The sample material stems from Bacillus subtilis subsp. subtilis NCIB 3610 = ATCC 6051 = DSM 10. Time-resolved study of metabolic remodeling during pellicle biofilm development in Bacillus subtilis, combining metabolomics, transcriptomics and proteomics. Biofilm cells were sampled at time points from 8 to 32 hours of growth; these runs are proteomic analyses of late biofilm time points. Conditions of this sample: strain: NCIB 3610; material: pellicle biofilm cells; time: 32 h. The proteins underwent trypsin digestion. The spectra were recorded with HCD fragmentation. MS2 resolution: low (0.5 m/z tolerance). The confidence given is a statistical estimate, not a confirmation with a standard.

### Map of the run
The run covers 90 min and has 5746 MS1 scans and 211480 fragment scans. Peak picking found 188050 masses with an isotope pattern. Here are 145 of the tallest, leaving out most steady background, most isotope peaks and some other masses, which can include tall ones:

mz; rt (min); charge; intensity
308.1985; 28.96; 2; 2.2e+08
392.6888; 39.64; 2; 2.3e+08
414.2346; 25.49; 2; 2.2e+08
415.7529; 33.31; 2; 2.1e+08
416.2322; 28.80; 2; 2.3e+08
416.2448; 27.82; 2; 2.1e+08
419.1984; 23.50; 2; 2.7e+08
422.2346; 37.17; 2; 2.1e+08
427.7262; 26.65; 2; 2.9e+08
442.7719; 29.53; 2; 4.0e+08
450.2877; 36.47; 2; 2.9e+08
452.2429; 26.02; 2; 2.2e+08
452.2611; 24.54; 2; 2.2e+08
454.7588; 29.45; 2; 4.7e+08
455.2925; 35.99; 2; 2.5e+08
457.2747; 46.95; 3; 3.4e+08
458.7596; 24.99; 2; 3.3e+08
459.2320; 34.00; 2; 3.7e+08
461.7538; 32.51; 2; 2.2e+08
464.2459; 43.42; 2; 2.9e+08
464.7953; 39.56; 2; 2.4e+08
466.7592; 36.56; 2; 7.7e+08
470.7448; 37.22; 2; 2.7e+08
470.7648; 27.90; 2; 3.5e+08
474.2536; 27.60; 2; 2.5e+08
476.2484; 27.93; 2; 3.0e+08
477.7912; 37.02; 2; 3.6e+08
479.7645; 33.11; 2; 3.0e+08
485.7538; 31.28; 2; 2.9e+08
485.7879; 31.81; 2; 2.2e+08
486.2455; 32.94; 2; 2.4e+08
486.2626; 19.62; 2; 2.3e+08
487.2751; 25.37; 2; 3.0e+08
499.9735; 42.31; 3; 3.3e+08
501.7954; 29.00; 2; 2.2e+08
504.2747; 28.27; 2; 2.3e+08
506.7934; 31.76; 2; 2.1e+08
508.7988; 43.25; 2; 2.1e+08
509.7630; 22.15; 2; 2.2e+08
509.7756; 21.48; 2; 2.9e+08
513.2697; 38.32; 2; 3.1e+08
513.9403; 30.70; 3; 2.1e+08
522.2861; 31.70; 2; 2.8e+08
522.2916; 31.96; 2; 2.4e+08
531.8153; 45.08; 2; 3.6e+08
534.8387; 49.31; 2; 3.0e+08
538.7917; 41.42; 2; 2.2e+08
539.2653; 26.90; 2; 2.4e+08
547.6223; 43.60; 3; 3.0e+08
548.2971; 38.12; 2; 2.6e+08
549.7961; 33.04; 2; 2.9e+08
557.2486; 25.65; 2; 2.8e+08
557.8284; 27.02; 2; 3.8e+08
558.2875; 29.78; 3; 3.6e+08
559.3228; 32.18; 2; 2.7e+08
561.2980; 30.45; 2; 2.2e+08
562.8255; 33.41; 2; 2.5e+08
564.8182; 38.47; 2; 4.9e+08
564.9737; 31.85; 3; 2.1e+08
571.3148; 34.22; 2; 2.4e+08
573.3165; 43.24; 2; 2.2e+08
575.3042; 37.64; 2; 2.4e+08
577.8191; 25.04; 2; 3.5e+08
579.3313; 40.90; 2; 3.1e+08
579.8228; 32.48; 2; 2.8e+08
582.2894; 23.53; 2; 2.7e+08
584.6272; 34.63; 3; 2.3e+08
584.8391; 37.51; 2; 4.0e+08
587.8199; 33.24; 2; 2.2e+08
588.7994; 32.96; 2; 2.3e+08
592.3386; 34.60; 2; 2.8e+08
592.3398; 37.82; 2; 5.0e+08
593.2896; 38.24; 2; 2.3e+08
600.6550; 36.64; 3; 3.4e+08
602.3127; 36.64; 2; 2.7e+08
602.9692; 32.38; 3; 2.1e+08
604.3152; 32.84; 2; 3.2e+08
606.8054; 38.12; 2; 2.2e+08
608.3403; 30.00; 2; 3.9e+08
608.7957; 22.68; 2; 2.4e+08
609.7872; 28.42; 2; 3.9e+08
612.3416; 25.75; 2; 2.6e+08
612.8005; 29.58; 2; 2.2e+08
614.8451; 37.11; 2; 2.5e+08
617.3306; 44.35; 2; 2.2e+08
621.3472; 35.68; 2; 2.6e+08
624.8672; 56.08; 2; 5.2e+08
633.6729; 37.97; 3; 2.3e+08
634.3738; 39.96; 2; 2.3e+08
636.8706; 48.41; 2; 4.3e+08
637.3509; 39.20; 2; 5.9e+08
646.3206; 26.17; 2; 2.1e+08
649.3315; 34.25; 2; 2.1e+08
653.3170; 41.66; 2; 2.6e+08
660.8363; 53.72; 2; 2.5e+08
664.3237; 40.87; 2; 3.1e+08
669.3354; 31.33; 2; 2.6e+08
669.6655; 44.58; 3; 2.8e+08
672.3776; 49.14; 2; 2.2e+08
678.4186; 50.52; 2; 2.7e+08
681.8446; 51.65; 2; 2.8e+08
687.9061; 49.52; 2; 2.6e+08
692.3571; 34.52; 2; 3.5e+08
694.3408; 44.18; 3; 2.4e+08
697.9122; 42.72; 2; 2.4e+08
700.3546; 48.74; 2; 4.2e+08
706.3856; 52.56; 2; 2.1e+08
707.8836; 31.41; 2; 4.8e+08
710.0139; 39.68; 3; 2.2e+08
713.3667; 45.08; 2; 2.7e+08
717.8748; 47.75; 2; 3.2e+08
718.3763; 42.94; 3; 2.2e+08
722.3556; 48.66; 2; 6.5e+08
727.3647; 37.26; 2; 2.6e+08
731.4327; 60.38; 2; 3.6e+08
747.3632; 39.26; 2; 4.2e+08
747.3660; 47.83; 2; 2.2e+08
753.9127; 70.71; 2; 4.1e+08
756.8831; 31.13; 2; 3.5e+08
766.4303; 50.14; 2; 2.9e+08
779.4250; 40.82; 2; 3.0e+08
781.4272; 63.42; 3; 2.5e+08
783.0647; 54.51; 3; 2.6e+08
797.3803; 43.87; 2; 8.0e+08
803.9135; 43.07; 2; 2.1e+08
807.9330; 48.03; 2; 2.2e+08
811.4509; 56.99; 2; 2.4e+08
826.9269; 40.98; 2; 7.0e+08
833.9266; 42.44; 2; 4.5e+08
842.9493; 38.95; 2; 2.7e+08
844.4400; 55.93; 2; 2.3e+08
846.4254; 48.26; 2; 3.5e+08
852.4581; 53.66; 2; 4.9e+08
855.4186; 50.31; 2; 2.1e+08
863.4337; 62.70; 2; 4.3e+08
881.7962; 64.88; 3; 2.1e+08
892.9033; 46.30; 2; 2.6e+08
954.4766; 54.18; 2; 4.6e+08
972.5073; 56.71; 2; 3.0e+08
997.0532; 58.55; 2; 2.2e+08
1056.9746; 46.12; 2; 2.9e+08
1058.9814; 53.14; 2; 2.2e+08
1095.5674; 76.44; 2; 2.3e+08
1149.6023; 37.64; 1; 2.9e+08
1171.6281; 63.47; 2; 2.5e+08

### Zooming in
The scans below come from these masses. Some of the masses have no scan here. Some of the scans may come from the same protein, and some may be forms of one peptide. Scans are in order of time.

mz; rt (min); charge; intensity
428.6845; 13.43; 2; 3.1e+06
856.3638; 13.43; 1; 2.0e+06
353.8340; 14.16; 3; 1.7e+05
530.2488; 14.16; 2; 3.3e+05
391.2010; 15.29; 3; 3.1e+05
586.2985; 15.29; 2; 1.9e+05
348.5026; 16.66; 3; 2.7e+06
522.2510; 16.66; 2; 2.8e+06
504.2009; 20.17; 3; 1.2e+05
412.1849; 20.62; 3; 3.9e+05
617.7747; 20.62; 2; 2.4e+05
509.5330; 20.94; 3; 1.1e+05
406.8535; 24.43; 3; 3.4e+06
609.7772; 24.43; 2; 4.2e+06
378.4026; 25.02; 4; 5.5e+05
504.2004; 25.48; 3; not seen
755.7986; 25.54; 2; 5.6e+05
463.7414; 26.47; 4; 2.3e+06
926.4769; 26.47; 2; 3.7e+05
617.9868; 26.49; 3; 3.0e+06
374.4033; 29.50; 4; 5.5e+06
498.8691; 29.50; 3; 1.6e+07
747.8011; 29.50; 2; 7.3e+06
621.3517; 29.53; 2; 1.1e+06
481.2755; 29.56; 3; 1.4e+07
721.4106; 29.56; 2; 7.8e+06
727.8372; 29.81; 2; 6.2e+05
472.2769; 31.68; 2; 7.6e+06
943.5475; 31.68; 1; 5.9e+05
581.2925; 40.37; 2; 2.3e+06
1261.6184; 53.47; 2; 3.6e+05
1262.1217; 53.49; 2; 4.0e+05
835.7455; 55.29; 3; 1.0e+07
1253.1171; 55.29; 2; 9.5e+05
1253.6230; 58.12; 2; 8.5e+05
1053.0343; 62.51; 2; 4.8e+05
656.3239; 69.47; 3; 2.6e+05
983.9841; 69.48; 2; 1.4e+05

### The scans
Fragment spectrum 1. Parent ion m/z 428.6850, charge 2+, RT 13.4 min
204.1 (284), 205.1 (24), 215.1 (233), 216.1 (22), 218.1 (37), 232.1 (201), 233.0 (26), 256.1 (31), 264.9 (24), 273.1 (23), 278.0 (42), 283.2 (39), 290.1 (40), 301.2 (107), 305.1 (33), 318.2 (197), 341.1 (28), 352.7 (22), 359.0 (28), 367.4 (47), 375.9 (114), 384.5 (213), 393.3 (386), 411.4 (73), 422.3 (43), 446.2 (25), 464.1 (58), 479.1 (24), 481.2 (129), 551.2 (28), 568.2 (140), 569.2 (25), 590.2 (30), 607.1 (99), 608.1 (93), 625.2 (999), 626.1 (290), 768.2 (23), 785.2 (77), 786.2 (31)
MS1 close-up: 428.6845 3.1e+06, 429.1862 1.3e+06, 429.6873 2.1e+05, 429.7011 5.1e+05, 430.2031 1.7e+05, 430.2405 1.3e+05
Peaks accounted for: y3 at 318.2; y4 at 481.2; y5 at 568.2; y6 at 625.2; y7 at 785.2; y7(2+) at 393.3; b2 at 232.1; b4 at 375.9; y3-17 at 301.2; y4-17 at 464.1; y5-17 at 551.2; y6-18 at 607.1; y7-17 at 768.2; y2 or a2 at 204.1; y5 M+1 at 569.2; y6 M+1 at 626.1; y7 M+1 at 786.2
Proposed sequence: AC(+57.02)GSYNGK
Certainty: 0.99
From: Large ribosomal subunit protein bL32 (rpmF, O34687)

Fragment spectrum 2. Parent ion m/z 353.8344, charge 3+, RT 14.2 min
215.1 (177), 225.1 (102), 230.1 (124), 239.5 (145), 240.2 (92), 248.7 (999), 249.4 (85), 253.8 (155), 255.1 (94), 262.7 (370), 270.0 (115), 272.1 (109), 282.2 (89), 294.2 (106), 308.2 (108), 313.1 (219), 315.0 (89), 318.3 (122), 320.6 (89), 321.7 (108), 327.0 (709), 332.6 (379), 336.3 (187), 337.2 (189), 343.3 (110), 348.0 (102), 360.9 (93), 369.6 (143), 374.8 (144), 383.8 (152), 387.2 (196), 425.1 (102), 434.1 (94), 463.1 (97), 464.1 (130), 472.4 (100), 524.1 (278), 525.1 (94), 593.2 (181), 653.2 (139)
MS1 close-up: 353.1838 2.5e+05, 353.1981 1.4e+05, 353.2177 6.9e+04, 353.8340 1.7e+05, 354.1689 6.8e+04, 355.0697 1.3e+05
Peaks accounted for: y2 at 294.2; y5(2+) at 337.2; b2 at 272.1; b3 at 387.2; b4 at 524.1; b4(2+) at 262.7; b5 at 653.2; b5(2+) at 327.0; b6(2+) at 383.8; parent-18(3+) at 348.0; b4 M+1 at 525.1
Proposed sequence: DRDHELM(+15.99)K
Certainty: 0.99
From: Histidine--tRNA ligase (hisS, O32039)

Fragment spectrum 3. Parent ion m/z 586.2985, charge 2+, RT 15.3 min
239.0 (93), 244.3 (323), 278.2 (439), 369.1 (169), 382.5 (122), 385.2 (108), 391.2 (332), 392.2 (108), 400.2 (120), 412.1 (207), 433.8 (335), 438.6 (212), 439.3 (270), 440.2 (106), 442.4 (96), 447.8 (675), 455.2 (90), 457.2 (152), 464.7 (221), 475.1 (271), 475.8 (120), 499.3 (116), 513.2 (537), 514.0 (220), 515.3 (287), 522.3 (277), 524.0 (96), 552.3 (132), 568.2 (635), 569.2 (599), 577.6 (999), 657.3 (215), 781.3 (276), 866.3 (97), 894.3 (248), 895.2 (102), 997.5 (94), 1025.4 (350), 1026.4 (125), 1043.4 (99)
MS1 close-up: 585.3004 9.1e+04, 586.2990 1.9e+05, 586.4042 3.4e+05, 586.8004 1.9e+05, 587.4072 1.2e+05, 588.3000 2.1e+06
Peaks accounted for: y2 at 278.2; y3 at 391.2; y5 at 657.3; y7(2+) at 464.7; y8 at 1043.4; y8(2+) at 522.3; b2 at 244.3; b3 at 400.2; b4 at 515.3; b6 at 781.3; b7 at 894.3; b7(2+) at 447.8; b8 at 1025.4; a8 at 997.5; b8(2+) or y8-18(2+) at 513.2; parent-18(2+) at 577.6; y3 M+1 at 392.2; b7 M+1 at 895.2; b8 M+1 at 1026.4
Proposed sequence: KDRDHELMK
Certainty: 0.99
From: Histidine--tRNA ligase (hisS, O32039)

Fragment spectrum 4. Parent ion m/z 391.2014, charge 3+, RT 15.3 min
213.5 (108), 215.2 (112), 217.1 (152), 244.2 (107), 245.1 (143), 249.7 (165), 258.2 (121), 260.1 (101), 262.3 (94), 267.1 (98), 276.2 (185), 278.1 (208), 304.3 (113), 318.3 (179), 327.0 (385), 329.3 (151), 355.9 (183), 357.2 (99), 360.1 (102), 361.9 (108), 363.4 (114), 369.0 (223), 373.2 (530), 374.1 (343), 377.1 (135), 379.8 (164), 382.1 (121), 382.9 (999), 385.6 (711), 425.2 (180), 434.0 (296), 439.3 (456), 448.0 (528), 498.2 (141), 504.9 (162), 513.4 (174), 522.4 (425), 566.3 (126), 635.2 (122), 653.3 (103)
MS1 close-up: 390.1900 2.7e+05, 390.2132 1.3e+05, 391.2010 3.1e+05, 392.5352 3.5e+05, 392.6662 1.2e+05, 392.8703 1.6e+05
The same neutral mass as scan 3, at another charge and at about the same time. Shared peaks include scan 3's b2, b7(2+), y2 and y8(2+).
Peaks accounted for: y2 at 278.1; y5(2+) at 329.3; y8(2+) at 522.4; b2 at 244.2; b5(2+) at 327.0; b7(2+) at 448.0; y3-18 at 373.2; b4(2+) or y6(3+) at 258.2; b8(2+) or y8-18(2+) at 513.4; parent-18(3+) at 385.6
Proposed sequence: KDRDHELMK
Certainty: 0.99
From: Histidine--tRNA ligase (hisS, O32039)

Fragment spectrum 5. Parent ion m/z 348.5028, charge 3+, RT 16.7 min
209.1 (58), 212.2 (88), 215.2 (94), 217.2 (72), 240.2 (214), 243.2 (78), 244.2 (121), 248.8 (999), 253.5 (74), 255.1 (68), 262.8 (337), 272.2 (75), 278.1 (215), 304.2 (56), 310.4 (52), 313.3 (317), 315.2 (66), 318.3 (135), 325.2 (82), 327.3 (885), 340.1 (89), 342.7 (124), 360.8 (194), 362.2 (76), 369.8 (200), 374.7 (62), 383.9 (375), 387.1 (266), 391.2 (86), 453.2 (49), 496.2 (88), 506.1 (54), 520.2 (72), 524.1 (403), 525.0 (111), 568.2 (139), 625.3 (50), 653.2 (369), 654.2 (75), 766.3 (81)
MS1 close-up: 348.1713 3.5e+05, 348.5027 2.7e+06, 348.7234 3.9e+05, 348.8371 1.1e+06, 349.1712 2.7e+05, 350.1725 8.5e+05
Against scan 2, this peptide measures about 15.99 Da lighter. Shared peaks include that scan's b2, b3, b4, b4(2+), b5, b5(2+) and b6(2+). Shifted by that mass: that scan's y2 to 278.1.
Peaks accounted for: y2 at 278.1; y3 at 391.2; y4 at 520.2; b2 at 272.2; b3 at 387.1; b4 at 524.1; b4(2+) at 262.8; b5 at 653.2; b5(2+) at 327.3; b6 at 766.3; b6(2+) at 383.9; b2-17 at 255.1; b4-18 at 506.1; b4-18(2+) at 253.5; b6-18(2+) at 374.7; parent-18(3+) at 342.7; b4 M+1 at 525.0; b5 M+1 at 654.2
Proposed sequence: DRDHELMK
Certainty: 0.99
From: Histidine--tRNA ligase (hisS, O32039)

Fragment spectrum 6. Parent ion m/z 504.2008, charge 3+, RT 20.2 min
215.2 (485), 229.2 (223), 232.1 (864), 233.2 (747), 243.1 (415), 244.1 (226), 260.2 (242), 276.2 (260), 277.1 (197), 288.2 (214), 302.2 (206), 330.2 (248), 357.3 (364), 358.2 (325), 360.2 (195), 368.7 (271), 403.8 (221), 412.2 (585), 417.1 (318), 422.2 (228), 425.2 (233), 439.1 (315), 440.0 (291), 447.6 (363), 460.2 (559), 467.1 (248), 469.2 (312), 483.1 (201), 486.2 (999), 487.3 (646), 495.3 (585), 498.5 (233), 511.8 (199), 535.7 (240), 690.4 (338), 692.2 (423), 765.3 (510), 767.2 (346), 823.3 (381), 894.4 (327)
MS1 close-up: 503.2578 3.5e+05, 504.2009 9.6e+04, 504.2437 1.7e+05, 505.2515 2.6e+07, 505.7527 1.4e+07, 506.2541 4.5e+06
Peaks accounted for: y9(2+) at 535.7; y12(2+) at 690.4; b8(2+) at 439.1; a3 at 276.2; parent-18(3+) at 498.5
Proposed sequence: MDGHDIAHEM(+15.99)MAH
Certainty: 0.70
Runners-up: MDGHDIAHEMM(+15.99)AH, 0.15
From: Probable metal-binding protein YrpE (yrpE, O05410)

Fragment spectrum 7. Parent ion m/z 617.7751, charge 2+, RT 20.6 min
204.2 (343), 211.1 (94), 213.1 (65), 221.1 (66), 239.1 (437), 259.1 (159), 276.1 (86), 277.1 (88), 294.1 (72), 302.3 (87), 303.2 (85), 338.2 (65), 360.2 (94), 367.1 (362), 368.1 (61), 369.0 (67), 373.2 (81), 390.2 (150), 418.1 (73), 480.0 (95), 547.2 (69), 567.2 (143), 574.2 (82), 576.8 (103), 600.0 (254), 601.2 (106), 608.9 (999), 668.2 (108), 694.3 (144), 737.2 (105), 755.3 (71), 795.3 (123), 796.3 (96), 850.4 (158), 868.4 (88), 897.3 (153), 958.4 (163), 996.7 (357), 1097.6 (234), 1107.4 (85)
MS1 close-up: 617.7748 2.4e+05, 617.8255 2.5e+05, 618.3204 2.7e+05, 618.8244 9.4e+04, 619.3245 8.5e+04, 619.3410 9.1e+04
Peaks accounted for: y3 at 418.1; y4 at 547.2; y5 at 694.3; y6 at 795.3; y7 at 958.4; y7(2+) at 480.0; b2 at 277.1; b2-18 at 259.1; parent-18(2+) at 608.9
Proposed sequence: EM(+15.99)YTFEDRK
Certainty: 0.99
From: Histidine--tRNA ligase (hisS, O32039)

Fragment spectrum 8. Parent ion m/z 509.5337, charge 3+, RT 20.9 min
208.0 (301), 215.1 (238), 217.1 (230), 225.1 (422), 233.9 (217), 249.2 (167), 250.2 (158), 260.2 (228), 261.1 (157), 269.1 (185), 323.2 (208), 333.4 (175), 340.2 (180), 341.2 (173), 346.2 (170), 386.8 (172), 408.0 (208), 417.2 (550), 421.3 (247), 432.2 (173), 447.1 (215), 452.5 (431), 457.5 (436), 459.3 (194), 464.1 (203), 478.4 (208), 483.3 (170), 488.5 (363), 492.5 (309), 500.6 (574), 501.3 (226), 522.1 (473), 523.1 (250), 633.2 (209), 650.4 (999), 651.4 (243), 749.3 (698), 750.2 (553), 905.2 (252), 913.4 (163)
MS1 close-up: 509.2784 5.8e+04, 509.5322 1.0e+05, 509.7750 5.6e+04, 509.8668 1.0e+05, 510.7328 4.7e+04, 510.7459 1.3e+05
Peaks accounted for: y8(2+) at 478.4; y11(2+) at 633.2; b8(2+) at 447.1; y3-18 at 340.2
Proposed sequence: M(+15.99)DGHDIAHEM(+15.99)MAH
Certainty: 0.45
Runners-up: M(+15.99)DGHDIAHEMM(+15.99)AH, 0.30; MDGHDIAHEM(+15.99)M(+15.99)AH, 0.15
From: Probable metal-binding protein YrpE (yrpE, O05410)

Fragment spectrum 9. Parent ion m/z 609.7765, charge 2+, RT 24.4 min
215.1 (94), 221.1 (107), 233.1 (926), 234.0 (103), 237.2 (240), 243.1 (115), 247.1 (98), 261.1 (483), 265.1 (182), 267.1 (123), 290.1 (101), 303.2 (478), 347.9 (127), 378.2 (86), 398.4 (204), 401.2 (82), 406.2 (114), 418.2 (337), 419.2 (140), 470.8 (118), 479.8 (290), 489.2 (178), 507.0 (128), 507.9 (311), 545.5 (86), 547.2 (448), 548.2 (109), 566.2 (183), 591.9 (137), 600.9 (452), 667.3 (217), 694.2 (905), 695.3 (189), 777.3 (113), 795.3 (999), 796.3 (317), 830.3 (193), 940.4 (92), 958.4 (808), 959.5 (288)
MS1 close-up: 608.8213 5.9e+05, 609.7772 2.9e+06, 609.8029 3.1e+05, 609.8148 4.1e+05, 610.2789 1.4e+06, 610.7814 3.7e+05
Against scan 7, this peptide measures about 16.00 Da lighter. Recurring here: that scan's y3, y4, y5, y6, y7 and y7(2+). Shifted by that mass: scan 7's b2 to 261.1.
Peaks accounted for: y2 at 303.2; y3 at 418.2; y4 at 547.2; y5 at 694.2; y5(2+) at 347.9; y6 at 795.3; y6(2+) at 398.4; y7 at 958.4; y7(2+) at 479.8; y8(2+) at 545.5; b2 at 261.1; y3-17 at 401.2; y7-18 at 940.4; b2-18 at 243.1; b3-18 at 406.2; b4-18 at 507.0; a2 at 233.1; parent-18(2+) at 600.9; y4 M+1 at 548.2; y5 M+1 at 695.3; y6 M+1 at 796.3; y7 M+1 at 959.5
Proposed sequence: EMYTFEDRK
Certainty: 0.99
From: Histidine--tRNA ligase (hisS, O32039)

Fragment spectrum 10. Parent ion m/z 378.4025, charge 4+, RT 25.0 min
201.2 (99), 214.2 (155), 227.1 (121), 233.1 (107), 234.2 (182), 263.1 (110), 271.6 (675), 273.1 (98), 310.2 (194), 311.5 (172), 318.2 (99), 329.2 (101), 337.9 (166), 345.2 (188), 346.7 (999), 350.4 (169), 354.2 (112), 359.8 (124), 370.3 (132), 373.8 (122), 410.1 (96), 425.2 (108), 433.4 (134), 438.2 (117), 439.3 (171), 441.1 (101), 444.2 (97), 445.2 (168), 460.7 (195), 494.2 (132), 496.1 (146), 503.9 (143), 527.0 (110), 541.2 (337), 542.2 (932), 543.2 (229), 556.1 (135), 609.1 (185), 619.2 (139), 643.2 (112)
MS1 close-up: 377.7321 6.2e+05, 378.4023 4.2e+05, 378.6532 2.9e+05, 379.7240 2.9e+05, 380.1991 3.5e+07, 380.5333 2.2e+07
Peaks accounted for: y2 at 227.1; b4 at 441.1; b5 at 556.1; b8(2+) at 439.3; b9(2+) at 503.9
Proposed sequence: MDGHDIAHEMM(+15.99)AH
Certainty: 0.65
Runners-up: MDGHDIAHEM(+15.99)MAH, 0.20
From: Probable metal-binding protein YrpE (yrpE, O05410)

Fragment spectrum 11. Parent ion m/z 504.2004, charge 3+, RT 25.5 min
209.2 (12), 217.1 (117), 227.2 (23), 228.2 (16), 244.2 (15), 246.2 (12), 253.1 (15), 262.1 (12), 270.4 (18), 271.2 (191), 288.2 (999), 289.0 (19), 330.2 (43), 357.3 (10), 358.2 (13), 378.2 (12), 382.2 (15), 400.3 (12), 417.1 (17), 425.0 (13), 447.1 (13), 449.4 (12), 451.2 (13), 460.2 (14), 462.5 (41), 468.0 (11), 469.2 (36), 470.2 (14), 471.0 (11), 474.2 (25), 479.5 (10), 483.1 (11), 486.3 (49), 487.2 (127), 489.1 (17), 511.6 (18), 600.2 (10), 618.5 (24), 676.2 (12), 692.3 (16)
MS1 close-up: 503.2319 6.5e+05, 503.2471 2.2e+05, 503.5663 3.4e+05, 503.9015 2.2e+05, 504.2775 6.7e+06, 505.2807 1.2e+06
Peaks accounted for: y2 at 227.2; y5 at 618.5
Proposed sequence: M(+15.99)DGHDIAHEMMAH
Certainty: 0.90
From: Probable metal-binding protein YrpE (yrpE, O05410)

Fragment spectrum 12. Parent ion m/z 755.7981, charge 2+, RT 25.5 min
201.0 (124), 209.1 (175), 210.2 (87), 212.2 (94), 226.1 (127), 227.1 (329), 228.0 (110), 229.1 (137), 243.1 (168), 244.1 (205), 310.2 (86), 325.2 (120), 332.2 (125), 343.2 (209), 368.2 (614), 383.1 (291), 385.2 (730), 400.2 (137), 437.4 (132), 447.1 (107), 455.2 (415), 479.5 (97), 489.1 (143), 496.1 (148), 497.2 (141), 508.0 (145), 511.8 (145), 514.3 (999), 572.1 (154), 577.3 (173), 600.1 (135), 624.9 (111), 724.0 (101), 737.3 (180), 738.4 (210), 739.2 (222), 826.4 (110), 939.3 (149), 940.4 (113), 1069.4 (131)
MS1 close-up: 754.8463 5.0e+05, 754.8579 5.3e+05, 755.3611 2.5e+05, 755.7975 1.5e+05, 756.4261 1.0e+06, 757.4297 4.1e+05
Peaks accounted for: y2 at 227.1; y4 at 489.1; y7 at 826.4; y8 at 939.3; y11(2+) at 624.9; b5 at 572.1; b6(2+) at 343.2; b9(2+) at 511.8; b10(2+) at 577.3; y2-18 at 209.1; y5-18 at 600.1; y6-18 at 737.3; b7-18 at 738.4; y8 M+1 at 940.4
Proposed sequence: M(+15.99)DGHDIAHEMMAH
Certainty: 0.99
From: Probable metal-binding protein YrpE (yrpE, O05410)

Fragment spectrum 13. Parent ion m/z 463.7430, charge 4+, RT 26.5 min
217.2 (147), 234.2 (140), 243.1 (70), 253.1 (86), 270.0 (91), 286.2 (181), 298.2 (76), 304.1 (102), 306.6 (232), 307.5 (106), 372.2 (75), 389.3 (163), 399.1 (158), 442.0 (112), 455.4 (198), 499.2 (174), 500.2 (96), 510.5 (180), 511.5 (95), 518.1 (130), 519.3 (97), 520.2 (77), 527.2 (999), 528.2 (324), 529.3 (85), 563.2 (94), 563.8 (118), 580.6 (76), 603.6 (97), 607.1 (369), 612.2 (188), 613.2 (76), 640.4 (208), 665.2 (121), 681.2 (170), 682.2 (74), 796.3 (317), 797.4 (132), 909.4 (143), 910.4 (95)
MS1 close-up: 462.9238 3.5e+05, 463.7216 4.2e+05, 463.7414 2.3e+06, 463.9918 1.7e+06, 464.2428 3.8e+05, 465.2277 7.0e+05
Peaks accounted for: y3 at 389.3; y4 at 518.1; y5 at 681.2; y6 at 796.3; y7 at 909.4; y9(2+) at 563.2; y10(2+) at 607.1; y15(3+) at 580.6; b2 at 270.0; b5 at 527.2; b6 at 640.4; y3-17 at 372.2; b2-17 at 253.1; a5 at 499.2; b5 M+1 at 528.2; y5 M+1 at 682.2; y6 M+1 at 797.4; y7 M+1 at 910.4
Proposed sequence: LREAGISSEIDYENKK
Certainty: 0.99
From: Histidine--tRNA ligase (hisS, O32039)

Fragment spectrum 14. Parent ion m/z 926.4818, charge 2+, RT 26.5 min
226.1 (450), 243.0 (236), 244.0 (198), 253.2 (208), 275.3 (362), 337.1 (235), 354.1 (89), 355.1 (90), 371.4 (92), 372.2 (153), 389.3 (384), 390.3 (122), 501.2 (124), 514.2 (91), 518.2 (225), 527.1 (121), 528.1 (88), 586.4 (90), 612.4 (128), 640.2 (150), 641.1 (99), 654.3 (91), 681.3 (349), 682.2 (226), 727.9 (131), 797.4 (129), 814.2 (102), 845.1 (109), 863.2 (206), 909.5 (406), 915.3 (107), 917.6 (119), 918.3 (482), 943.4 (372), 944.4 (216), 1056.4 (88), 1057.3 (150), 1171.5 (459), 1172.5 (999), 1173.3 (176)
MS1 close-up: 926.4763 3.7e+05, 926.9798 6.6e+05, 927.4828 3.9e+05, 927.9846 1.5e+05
The same neutral mass as scan 13, at another charge and at about the same time. The peaks in common include that scan's b5, b6, y3, y4, y5 and y7.
Peaks accounted for: y2 at 275.3; y3 at 389.3; y4 at 518.2; y5 at 681.3; y7 at 909.5; b5 at 527.1; b6 at 640.2; b8 at 814.2; b9 at 943.4; b10 at 1056.4; b11 at 1171.5; b11(2+) at 586.4; y3-17 at 372.2; y4-17 at 501.2; b2-17 at 253.2; b8-17 at 797.4; a6 at 612.4; parent-18(2+) at 917.6; parent-17(2+) at 918.3; y3 M+1 at 390.3; b9 M+1 at 944.4
Proposed sequence: LREAGISSEIDYENKK
Certainty: 0.99
From: Histidine--tRNA ligase (hisS, O32039)

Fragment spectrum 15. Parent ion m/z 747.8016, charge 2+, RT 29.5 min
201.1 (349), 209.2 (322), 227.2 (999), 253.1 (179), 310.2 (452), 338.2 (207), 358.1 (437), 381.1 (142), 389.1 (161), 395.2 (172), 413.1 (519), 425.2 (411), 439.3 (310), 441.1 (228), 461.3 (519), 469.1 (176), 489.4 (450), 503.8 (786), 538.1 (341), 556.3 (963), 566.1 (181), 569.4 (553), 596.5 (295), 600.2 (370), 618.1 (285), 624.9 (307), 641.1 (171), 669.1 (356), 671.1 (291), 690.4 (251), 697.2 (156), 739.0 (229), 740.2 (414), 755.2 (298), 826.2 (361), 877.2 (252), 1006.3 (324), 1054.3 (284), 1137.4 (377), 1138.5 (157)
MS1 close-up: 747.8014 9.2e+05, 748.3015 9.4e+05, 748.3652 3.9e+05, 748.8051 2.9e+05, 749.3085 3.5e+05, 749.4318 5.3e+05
Against scan 12, this peptide measures about 15.99 Da lighter. The peaks in common include scan 12's y2, y7 and y11(2+). Shifted by that mass, divided by the ion's charge: scan 12's b5 to 556.3, b9(2+) to 503.8, b10(2+) to 569.4.
Peaks accounted for: y2 at 227.2; y3 at 358.1; y5 at 618.1; y6 at 755.2; y7 at 826.2; y9 at 1054.3; y10(2+) at 596.5; y11(2+) at 624.9; b4 at 441.1; b5 at 556.3; b6 at 669.1; b7 at 740.2; b8 at 877.2; b8(2+) at 439.3; b9 at 1006.3; b9(2+) at 503.8; b10 at 1137.4; b10(2+) at 569.4; y2-18 at 209.2; b5-18 at 538.1; a6 at 641.1; parent-18(2+) at 739.0; b10 M+1 at 1138.5
Proposed sequence: MDGHDIAHEMMAH
Certainty: 0.99
From: Probable metal-binding protein YrpE (yrpE, O05410)

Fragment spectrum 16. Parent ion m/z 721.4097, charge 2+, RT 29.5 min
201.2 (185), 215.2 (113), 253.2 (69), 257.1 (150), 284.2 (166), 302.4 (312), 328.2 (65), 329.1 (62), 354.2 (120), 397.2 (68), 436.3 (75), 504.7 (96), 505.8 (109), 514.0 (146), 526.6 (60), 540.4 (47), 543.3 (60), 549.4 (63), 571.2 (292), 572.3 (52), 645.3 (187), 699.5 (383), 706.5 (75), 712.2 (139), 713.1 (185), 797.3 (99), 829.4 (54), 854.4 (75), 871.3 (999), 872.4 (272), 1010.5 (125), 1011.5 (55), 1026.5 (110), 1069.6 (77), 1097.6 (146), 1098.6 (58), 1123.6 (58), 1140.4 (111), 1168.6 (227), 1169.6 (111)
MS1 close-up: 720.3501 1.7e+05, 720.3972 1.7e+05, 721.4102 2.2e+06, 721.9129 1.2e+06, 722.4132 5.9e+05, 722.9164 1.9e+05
Peaks accounted for: y7 at 645.3; y9 at 871.3; y9(2+) at 436.3; y11 at 1140.4; b2 at 201.2; b7 at 797.3; b10 at 1026.5; b11 at 1097.6; b11(2+) at 549.4; b12 at 1168.6; y2-17 at 257.1; y3-17 at 328.2; y10-17 at 1010.5; y11-17 at 1123.6; b3-18 at 284.2; b4-18 at 397.2; a5 at 543.3; a11 at 1069.6; b10(2+) or y10(2+) at 514.0; parent-18(2+) at 712.2; parent-17(2+) at 713.1; y9 M+1 at 872.4; y10-17 M+1 at 1011.5; b11 M+1 at 1098.6; b12 M+1 at 1169.6
Proposed sequence: SLTLRPEGTAAAVR
Certainty: 0.99
From: Histidine--tRNA ligase (hisS, O32039)

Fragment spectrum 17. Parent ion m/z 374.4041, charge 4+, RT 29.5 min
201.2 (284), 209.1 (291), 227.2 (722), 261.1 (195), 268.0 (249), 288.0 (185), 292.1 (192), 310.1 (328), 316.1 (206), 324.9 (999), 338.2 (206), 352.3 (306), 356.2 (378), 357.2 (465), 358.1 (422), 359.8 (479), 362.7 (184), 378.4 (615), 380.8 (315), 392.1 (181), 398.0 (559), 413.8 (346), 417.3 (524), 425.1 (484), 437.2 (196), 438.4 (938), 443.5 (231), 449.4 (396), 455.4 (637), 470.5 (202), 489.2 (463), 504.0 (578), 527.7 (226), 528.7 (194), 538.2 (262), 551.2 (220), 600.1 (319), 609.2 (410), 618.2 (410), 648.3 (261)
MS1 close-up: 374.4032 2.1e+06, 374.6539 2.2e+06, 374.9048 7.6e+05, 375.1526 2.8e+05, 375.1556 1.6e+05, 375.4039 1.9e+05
Same neutral mass as scan 15, in a different charge state and at about the same time. Shared peaks include that scan's b9(2+), y2 and y5.
Peaks accounted for: y2 at 227.2; y4 at 489.2; y5 at 618.2; y6(2+) at 378.4; y7(2+) at 413.8; y8(2+) at 470.5; y9(2+) at 527.7; y9(3+) at 352.3; y10(3+) at 398.0; y12(3+) at 455.4; b9(2+) at 504.0; y2-18 at 209.1; b5-18 at 538.2
Proposed sequence: MDGHDIAHEMMAH
Certainty: 0.99
From: Probable metal-binding protein YrpE (yrpE, O05410)

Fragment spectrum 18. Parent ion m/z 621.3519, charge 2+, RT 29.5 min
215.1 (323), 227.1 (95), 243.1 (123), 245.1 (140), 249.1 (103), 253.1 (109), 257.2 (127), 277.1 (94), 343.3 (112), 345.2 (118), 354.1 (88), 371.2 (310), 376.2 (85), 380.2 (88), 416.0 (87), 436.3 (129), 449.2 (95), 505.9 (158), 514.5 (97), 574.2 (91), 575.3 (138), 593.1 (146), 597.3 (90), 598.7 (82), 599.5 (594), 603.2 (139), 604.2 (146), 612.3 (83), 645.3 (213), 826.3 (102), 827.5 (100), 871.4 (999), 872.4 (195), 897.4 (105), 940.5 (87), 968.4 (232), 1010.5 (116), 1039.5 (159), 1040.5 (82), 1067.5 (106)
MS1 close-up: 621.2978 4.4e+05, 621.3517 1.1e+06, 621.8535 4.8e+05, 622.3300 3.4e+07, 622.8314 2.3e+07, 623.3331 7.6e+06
Against scan 16, this peptide measures about 200.12 Da lighter. The two peak together, so the shorter may have broken off the longer in the ion source. Recurring here: scan 16's y7, y9 and y9(2+). Shifted by that mass, divided by the ion's charge: scan 16's b7 to 597.3 (b5 here), b10 to 826.3 (b8 here), b11 to 897.4 (b9 here), b11(2+) to 449.2 (b9(2+) here), b12 to 968.4 (b10 here).
Peaks accounted for: y3 at 345.2; y4 at 416.0; y7 at 645.3; y9 at 871.4; y9(2+) at 436.3; y10(2+) at 514.5; b2 at 215.1; b3 at 371.2; b5 at 597.3; b8 at 826.3; b9 at 897.4; b9(2+) at 449.2; b10 at 968.4; b11 at 1067.5; y2-17 at 257.2; y10-17 at 1010.5; b3-17 at 354.1; a3 at 343.3; a10 at 940.5; a11 at 1039.5; parent-18(2+) at 612.3; y9 M+1 at 872.4
Proposed sequence: TLRPEGTAAAVR
Certainty: 0.99
From: Histidine--tRNA ligase (hisS, O32039)

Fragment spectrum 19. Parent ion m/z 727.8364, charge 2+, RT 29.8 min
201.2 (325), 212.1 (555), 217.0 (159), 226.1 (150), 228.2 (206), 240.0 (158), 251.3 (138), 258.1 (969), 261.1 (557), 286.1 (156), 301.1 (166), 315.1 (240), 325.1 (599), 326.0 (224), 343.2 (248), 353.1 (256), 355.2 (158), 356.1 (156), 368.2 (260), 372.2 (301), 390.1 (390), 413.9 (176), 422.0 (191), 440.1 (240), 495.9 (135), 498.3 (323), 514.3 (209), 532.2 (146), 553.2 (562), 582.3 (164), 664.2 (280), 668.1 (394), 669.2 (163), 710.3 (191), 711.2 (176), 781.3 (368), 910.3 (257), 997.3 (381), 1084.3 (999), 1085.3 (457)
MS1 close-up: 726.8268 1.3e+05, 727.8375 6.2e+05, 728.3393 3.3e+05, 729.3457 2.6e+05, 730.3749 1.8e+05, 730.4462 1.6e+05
Peaks accounted for: y2 at 261.1; y3 at 390.1; y4 at 553.2; y5 at 668.1; y6 at 781.3; y7 at 910.3; y8 at 997.3; y9 at 1084.3; b2 at 201.2; b3 at 258.1; b3-18 at 240.0; b4-18 at 353.1; b5-18 at 440.1; a4 at 343.2; y5 M+1 at 669.2; y9 M+1 at 1085.3
Proposed sequence: EAGISSEIDYENK
Certainty: 0.99
From: Histidine--tRNA ligase (hisS, O32039)

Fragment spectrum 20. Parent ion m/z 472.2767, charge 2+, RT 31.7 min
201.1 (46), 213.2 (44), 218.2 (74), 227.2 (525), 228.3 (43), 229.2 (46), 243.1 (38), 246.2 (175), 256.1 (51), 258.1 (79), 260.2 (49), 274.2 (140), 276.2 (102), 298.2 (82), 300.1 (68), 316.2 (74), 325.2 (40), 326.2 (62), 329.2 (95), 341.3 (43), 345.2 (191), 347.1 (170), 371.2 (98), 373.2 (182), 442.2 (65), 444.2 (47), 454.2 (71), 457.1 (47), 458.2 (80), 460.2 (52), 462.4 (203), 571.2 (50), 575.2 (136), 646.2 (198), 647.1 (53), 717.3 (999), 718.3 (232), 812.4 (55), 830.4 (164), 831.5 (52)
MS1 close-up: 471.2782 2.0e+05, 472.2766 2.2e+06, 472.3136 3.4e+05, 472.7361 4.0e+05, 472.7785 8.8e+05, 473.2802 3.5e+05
Peaks accounted for: y2 at 276.2; y3 at 347.1; y4 at 462.4; y5 at 575.2; y6 at 646.2; y7 at 717.3; y8 at 830.4; b2 at 227.2; b3 at 298.2; y2-18 at 258.1; y3-18 at 329.2; y4-18 at 444.2; y8-18 at 812.4; a4 at 341.3; y6 M+1 at 647.1; y7 M+1 at 718.3; y8 M+1 at 831.5
Proposed sequence: LLAAIDAEK
Certainty: 0.99
From: Histidine--tRNA ligase (hisS, O32039)

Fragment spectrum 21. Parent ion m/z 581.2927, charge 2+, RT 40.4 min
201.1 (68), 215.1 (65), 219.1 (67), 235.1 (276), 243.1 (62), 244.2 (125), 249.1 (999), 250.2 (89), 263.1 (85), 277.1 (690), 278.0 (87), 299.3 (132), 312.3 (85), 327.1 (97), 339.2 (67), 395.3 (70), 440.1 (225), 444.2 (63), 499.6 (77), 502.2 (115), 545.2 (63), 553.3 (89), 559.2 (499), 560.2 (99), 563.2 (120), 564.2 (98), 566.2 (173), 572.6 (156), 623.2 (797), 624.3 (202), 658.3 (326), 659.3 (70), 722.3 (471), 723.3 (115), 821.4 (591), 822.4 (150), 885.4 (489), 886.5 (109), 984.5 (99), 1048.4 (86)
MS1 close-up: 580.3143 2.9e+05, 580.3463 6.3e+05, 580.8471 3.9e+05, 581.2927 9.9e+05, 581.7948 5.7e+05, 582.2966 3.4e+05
Peaks accounted for: y4 at 566.2; y5 at 623.2; y5(2+) at 312.3; y6 at 722.3; y7 at 885.4; y8 at 1048.4; b2 at 277.1; b3 at 440.1; a2 at 249.1; y5 M+1 at 624.3; y6 M+1 at 723.3; y7 M+1 at 886.5
Proposed sequence: LYYVGPM(+15.99)FR
Certainty: 0.99
From: Histidine--tRNA ligase (hisS, O32039)

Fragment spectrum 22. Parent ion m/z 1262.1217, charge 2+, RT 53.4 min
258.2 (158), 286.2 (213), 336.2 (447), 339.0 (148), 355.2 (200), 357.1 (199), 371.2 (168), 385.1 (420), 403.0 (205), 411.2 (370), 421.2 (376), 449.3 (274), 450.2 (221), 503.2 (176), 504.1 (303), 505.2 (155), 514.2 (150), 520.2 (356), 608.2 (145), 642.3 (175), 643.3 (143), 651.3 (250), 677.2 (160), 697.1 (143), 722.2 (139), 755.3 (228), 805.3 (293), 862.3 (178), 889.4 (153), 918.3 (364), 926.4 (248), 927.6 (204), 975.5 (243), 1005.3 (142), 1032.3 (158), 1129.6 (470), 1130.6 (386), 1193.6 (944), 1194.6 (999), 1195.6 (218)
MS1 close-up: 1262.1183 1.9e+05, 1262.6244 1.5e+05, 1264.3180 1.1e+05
Peaks accounted for: y4 at 504.1; y5 at 651.3; y6 at 722.2; y8 at 926.4; y11 at 1193.6; b3 at 336.2; b4 at 449.3; b6 at 677.2; b7 at 805.3; b8 at 918.3; b9 at 975.5; b10 at 1032.3; b11 at 1129.6; y2-18 at 286.2; a4 at 421.2; a5 at 520.2; b11 M+1 at 1130.6
Proposed sequence: YDGLVEQIGGPEAPGIGFAM(+15.99)SIER via the M+1 peak
Certainty: 0.99
From: Histidine--tRNA ligase (hisS, O32039)

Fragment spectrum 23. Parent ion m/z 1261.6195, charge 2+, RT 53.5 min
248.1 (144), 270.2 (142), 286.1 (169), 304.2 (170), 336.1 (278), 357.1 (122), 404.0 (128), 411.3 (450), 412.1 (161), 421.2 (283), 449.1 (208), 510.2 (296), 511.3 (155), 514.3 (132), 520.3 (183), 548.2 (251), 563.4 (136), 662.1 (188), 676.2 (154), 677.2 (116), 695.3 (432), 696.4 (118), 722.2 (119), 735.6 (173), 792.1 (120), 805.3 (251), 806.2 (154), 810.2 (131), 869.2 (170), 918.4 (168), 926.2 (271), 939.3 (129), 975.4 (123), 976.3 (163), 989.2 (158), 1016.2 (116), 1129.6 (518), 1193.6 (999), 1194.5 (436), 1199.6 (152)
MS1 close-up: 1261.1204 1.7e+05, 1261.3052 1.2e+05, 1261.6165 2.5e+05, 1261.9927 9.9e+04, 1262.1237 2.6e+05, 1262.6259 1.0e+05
Peaks accounted for: y2 at 304.2; y6 at 722.2; y7 at 869.2; y8 at 926.2; y11 at 1193.6; b3 at 336.1; b4 at 449.1; b5 at 548.2; b7 at 805.3; b8 at 918.4; b9 at 975.4; b11 at 1129.6; y2-18 at 286.1; a4 at 421.2; a5 at 520.3; b7 M+1 at 806.2; y11 M+1 at 1194.5
Proposed sequence: YDGLVEQIGGPEAPGIGFAM(+15.99)SIER
Certainty: 0.99
From: Histidine--tRNA ligase (hisS, O32039)

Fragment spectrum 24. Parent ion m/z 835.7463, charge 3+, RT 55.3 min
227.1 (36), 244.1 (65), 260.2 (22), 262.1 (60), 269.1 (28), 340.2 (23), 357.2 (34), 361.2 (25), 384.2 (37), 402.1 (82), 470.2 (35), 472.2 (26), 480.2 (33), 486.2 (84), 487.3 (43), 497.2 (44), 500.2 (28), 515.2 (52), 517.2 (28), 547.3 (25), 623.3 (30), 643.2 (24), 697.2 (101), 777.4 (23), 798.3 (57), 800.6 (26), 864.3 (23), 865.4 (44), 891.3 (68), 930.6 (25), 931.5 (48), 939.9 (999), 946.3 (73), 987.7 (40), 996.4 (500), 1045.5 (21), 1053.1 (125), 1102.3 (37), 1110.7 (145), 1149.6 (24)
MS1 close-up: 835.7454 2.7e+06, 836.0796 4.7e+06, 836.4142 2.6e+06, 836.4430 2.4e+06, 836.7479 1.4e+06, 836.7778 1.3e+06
Peaks accounted for: y4 at 547.3; y10(2+) at 697.2; y15(2+) at 939.9; y16(2+) at 996.4; b4 at 402.1; b5 at 515.2; b3-18 at 269.1; b4-18 at 384.2; b5-18 at 497.2
Proposed sequence: GTQDILPGESDRWQFVEQIMR
Certainty: 0.90
From: Histidine--tRNA ligase (hisS, O32039)

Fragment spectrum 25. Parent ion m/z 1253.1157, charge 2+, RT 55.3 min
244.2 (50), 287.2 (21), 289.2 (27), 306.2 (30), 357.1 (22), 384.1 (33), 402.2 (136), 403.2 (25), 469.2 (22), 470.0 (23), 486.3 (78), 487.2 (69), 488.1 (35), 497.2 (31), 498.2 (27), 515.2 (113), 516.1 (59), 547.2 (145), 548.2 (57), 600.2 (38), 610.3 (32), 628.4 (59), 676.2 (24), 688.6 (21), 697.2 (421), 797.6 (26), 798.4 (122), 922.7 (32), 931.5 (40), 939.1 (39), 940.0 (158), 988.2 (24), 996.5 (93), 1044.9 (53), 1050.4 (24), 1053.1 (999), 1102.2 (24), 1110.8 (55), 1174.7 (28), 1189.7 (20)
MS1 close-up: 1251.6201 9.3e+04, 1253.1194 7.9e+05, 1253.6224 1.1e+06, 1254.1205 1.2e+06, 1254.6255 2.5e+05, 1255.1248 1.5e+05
Same neutral mass as scan 24, in a different charge state and at about the same time. The peaks in common include scan 24's b4, b5, y4 and y10(2+).
Peaks accounted for: y2 at 306.2; y4 at 547.2; y5 at 676.2; y7 at 922.7; y8 at 1050.4; y10(2+) at 697.2; y12(2+) at 798.4; b3 at 287.2; b4 at 402.2; b5 at 515.2; b6 at 628.4; y2-17 at 289.2; b4-18 at 384.1; b5-18 at 497.2; b6-18 at 610.3; b4 M+1 at 403.2; y4 M+1 at 548.2
Proposed sequence: GTQDILPGESDRWQFVEQIMR
Certainty: 0.99
From: Histidine--tRNA ligase (hisS, O32039)

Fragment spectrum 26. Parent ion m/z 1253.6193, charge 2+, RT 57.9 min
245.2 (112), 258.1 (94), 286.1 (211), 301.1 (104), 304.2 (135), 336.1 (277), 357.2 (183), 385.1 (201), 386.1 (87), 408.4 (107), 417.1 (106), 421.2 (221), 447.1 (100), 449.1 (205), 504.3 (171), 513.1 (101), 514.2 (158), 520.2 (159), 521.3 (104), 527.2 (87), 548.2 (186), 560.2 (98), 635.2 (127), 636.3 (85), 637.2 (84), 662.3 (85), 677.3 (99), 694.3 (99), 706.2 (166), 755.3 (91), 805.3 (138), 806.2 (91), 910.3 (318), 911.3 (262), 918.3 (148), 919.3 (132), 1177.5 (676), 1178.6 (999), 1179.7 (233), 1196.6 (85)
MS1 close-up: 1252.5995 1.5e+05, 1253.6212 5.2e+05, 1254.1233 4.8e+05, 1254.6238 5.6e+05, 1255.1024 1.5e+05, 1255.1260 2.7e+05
Against scan 23, this peptide measures about 16.00 Da lighter. The peaks in common include scan 23's b3, b4, b5, b7, b8 and y2. Moved by the same mass: that scan's y6 to 706.2, y8 to 910.3, y11 to 1177.5.
Peaks accounted for: y2 at 304.2; y3 at 417.1; y4 at 504.3; y5 at 635.2; y6 at 706.2; y8 at 910.3; y11 at 1177.5; b3 at 336.1; b4 at 449.1; b5 at 548.2; b6 at 677.3; b7 at 805.3; b8 at 918.3; y2-18 at 286.1; a4 at 421.2; a5 at 520.2; b7 M+1 at 806.2
Proposed sequence: YDGLVEQIGGPEAPGIGFAMSIER
Certainty: 0.99
From: Histidine--tRNA ligase (hisS, O32039)

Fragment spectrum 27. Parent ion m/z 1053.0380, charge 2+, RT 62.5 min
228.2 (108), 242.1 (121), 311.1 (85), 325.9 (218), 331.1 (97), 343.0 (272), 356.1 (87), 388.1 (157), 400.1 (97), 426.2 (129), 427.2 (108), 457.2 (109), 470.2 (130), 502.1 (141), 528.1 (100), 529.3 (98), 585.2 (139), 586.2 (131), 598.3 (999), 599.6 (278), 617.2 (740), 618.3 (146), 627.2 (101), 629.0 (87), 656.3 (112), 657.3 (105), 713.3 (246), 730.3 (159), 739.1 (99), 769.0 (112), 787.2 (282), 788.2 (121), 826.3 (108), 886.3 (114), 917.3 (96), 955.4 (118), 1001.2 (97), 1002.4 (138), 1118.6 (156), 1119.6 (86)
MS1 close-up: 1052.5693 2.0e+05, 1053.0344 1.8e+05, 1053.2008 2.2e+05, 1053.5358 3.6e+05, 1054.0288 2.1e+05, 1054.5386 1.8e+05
Peaks accounted for: y5 at 598.3; y6 at 713.3; y7 at 826.3; y8 at 955.4; y9 at 1118.6; b3 at 388.1; b4 at 502.1; b5 at 617.2; b6 at 730.3; b7 at 787.2; b5 M+1 at 618.3; b7 M+1 at 788.2; y9 M+1 at 1119.6
Proposed sequence: (-17.03)-QYLNDLGISYEIDPNLVR
Certainty: 0.99
From: Histidine--tRNA ligase (hisS, O32039)

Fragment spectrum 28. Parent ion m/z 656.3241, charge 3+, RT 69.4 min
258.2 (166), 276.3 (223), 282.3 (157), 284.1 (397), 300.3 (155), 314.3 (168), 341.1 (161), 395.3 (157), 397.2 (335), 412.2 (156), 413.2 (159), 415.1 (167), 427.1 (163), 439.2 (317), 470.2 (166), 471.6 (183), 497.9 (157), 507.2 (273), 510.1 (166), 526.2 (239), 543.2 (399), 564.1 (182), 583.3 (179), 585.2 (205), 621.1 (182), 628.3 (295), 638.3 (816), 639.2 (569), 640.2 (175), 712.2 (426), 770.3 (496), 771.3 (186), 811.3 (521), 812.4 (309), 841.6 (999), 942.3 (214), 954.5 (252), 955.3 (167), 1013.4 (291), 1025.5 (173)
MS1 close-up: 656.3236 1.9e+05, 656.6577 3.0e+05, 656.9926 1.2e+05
Peaks accounted for: y2 at 276.3; y3 at 439.2; y6 at 770.3; y7 at 841.6; y8 at 954.5; y9 at 1025.5; y11(2+) at 628.3; b3 at 284.1; b4 at 397.2; b6 at 583.3; b7 at 712.2; b8 at 811.3; b9 at 942.3; b9(2+) at 471.6; b10 at 1013.4; b10(2+) at 507.2; b11(2+) at 564.1; y2-18 at 258.2; y6 M+1 at 771.3; b8 M+1 at 812.4; y8 M+1 at 955.3
Proposed sequence: DPAIDAEVMALAMSIYEK
Certainty: 0.99
From: Histidine--tRNA ligase (hisS, O32039)

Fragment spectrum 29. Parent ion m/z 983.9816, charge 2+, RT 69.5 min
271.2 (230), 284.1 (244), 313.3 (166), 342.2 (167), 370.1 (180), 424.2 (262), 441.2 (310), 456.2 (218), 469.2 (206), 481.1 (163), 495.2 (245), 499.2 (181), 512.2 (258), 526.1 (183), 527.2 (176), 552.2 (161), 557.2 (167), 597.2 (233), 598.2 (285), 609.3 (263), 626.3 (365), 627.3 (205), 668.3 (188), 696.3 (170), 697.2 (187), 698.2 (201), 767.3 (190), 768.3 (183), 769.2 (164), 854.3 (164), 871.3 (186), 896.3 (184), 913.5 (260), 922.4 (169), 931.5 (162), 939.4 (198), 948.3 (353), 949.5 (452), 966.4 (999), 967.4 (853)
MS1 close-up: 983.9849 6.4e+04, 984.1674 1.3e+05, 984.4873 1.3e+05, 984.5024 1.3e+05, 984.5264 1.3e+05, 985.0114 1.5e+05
Peaks accounted for: y4 at 552.2; b3 at 284.1; b5 at 512.2
Proposed sequence: DPAIDAEVMALAMSIYEK
Certainty: 0.50
From: Histidine--tRNA ligase (hisS, O32039), if the peptide is right

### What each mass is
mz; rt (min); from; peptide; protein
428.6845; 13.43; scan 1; AC(+57.02)GSYNGK; rpmF
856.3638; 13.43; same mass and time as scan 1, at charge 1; AC(+57.02)GSYNGK; rpmF
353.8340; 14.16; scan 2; DRDHELM(+15.99)K; hisS
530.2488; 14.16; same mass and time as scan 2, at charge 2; DRDHELM(+15.99)K; hisS
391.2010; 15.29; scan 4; KDRDHELMK; hisS
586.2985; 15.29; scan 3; KDRDHELMK; hisS
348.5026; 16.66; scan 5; DRDHELMK; hisS
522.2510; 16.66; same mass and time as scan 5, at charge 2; DRDHELMK; hisS
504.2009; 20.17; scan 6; MDGHDIAHEM(+15.99)MAH (site uncertain); yrpE
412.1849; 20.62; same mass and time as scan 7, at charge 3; EM(+15.99)YTFEDRK; hisS
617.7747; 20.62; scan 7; EM(+15.99)YTFEDRK; hisS
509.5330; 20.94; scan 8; M(+15.99)DGHDIAHEM(+15.99)MAH (site uncertain); yrpE
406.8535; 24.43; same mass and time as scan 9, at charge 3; EMYTFEDRK; hisS
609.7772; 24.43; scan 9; EMYTFEDRK; hisS
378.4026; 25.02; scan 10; MDGHDIAHEMM(+15.99)AH (site uncertain); yrpE
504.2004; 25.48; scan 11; M(+15.99)DGHDIAHEMMAH; yrpE
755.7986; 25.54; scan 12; M(+15.99)DGHDIAHEMMAH; yrpE
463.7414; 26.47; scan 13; LREAGISSEIDYENKK; hisS
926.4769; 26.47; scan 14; LREAGISSEIDYENKK; hisS
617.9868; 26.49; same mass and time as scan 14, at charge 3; LREAGISSEIDYENKK; hisS
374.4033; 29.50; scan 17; MDGHDIAHEMMAH; yrpE
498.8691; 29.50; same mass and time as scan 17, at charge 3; MDGHDIAHEMMAH; yrpE
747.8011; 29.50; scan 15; MDGHDIAHEMMAH; yrpE
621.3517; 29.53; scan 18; TLRPEGTAAAVR; hisS
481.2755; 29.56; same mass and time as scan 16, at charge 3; SLTLRPEGTAAAVR; hisS
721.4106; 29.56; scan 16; SLTLRPEGTAAAVR; hisS
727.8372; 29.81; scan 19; EAGISSEIDYENK; hisS
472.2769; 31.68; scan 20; LLAAIDAEK; hisS
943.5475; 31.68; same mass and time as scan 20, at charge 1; LLAAIDAEK; hisS
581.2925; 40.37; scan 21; LYYVGPM(+15.99)FR; hisS
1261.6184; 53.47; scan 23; YDGLVEQIGGPEAPGIGFAM(+15.99)SIER; hisS
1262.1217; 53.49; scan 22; YDGLVEQIGGPEAPGIGFAM(+15.99)SIER via the M+1 peak; hisS
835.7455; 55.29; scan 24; GTQDILPGESDRWQFVEQIMR; hisS
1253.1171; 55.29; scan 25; GTQDILPGESDRWQFVEQIMR; hisS
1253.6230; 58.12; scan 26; YDGLVEQIGGPEAPGIGFAMSIER; hisS
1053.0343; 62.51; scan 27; (-17.03)-QYLNDLGISYEIDPNLVR; hisS
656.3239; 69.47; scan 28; DPAIDAEVMALAMSIYEK; hisS
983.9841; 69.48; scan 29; DPAIDAEVMALAMSIYEK (only a guess); hisS, if the peptide is right

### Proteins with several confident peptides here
- Scans 2, 3, 4, 5, 7, 9, 13, 14, 16, 18, 19, 20, 21, 22, 23, 24, 25, 26, 27 and 28: 13 peptides of Histidine--tRNA ligase (hisS, O32039). These scans cover residues 8-28, 64-72, 75-88, 105-113, 137-154, 211-219, 241-258, 289-321 and 352-367 of its 424 residues. Scan 29 may belong here too.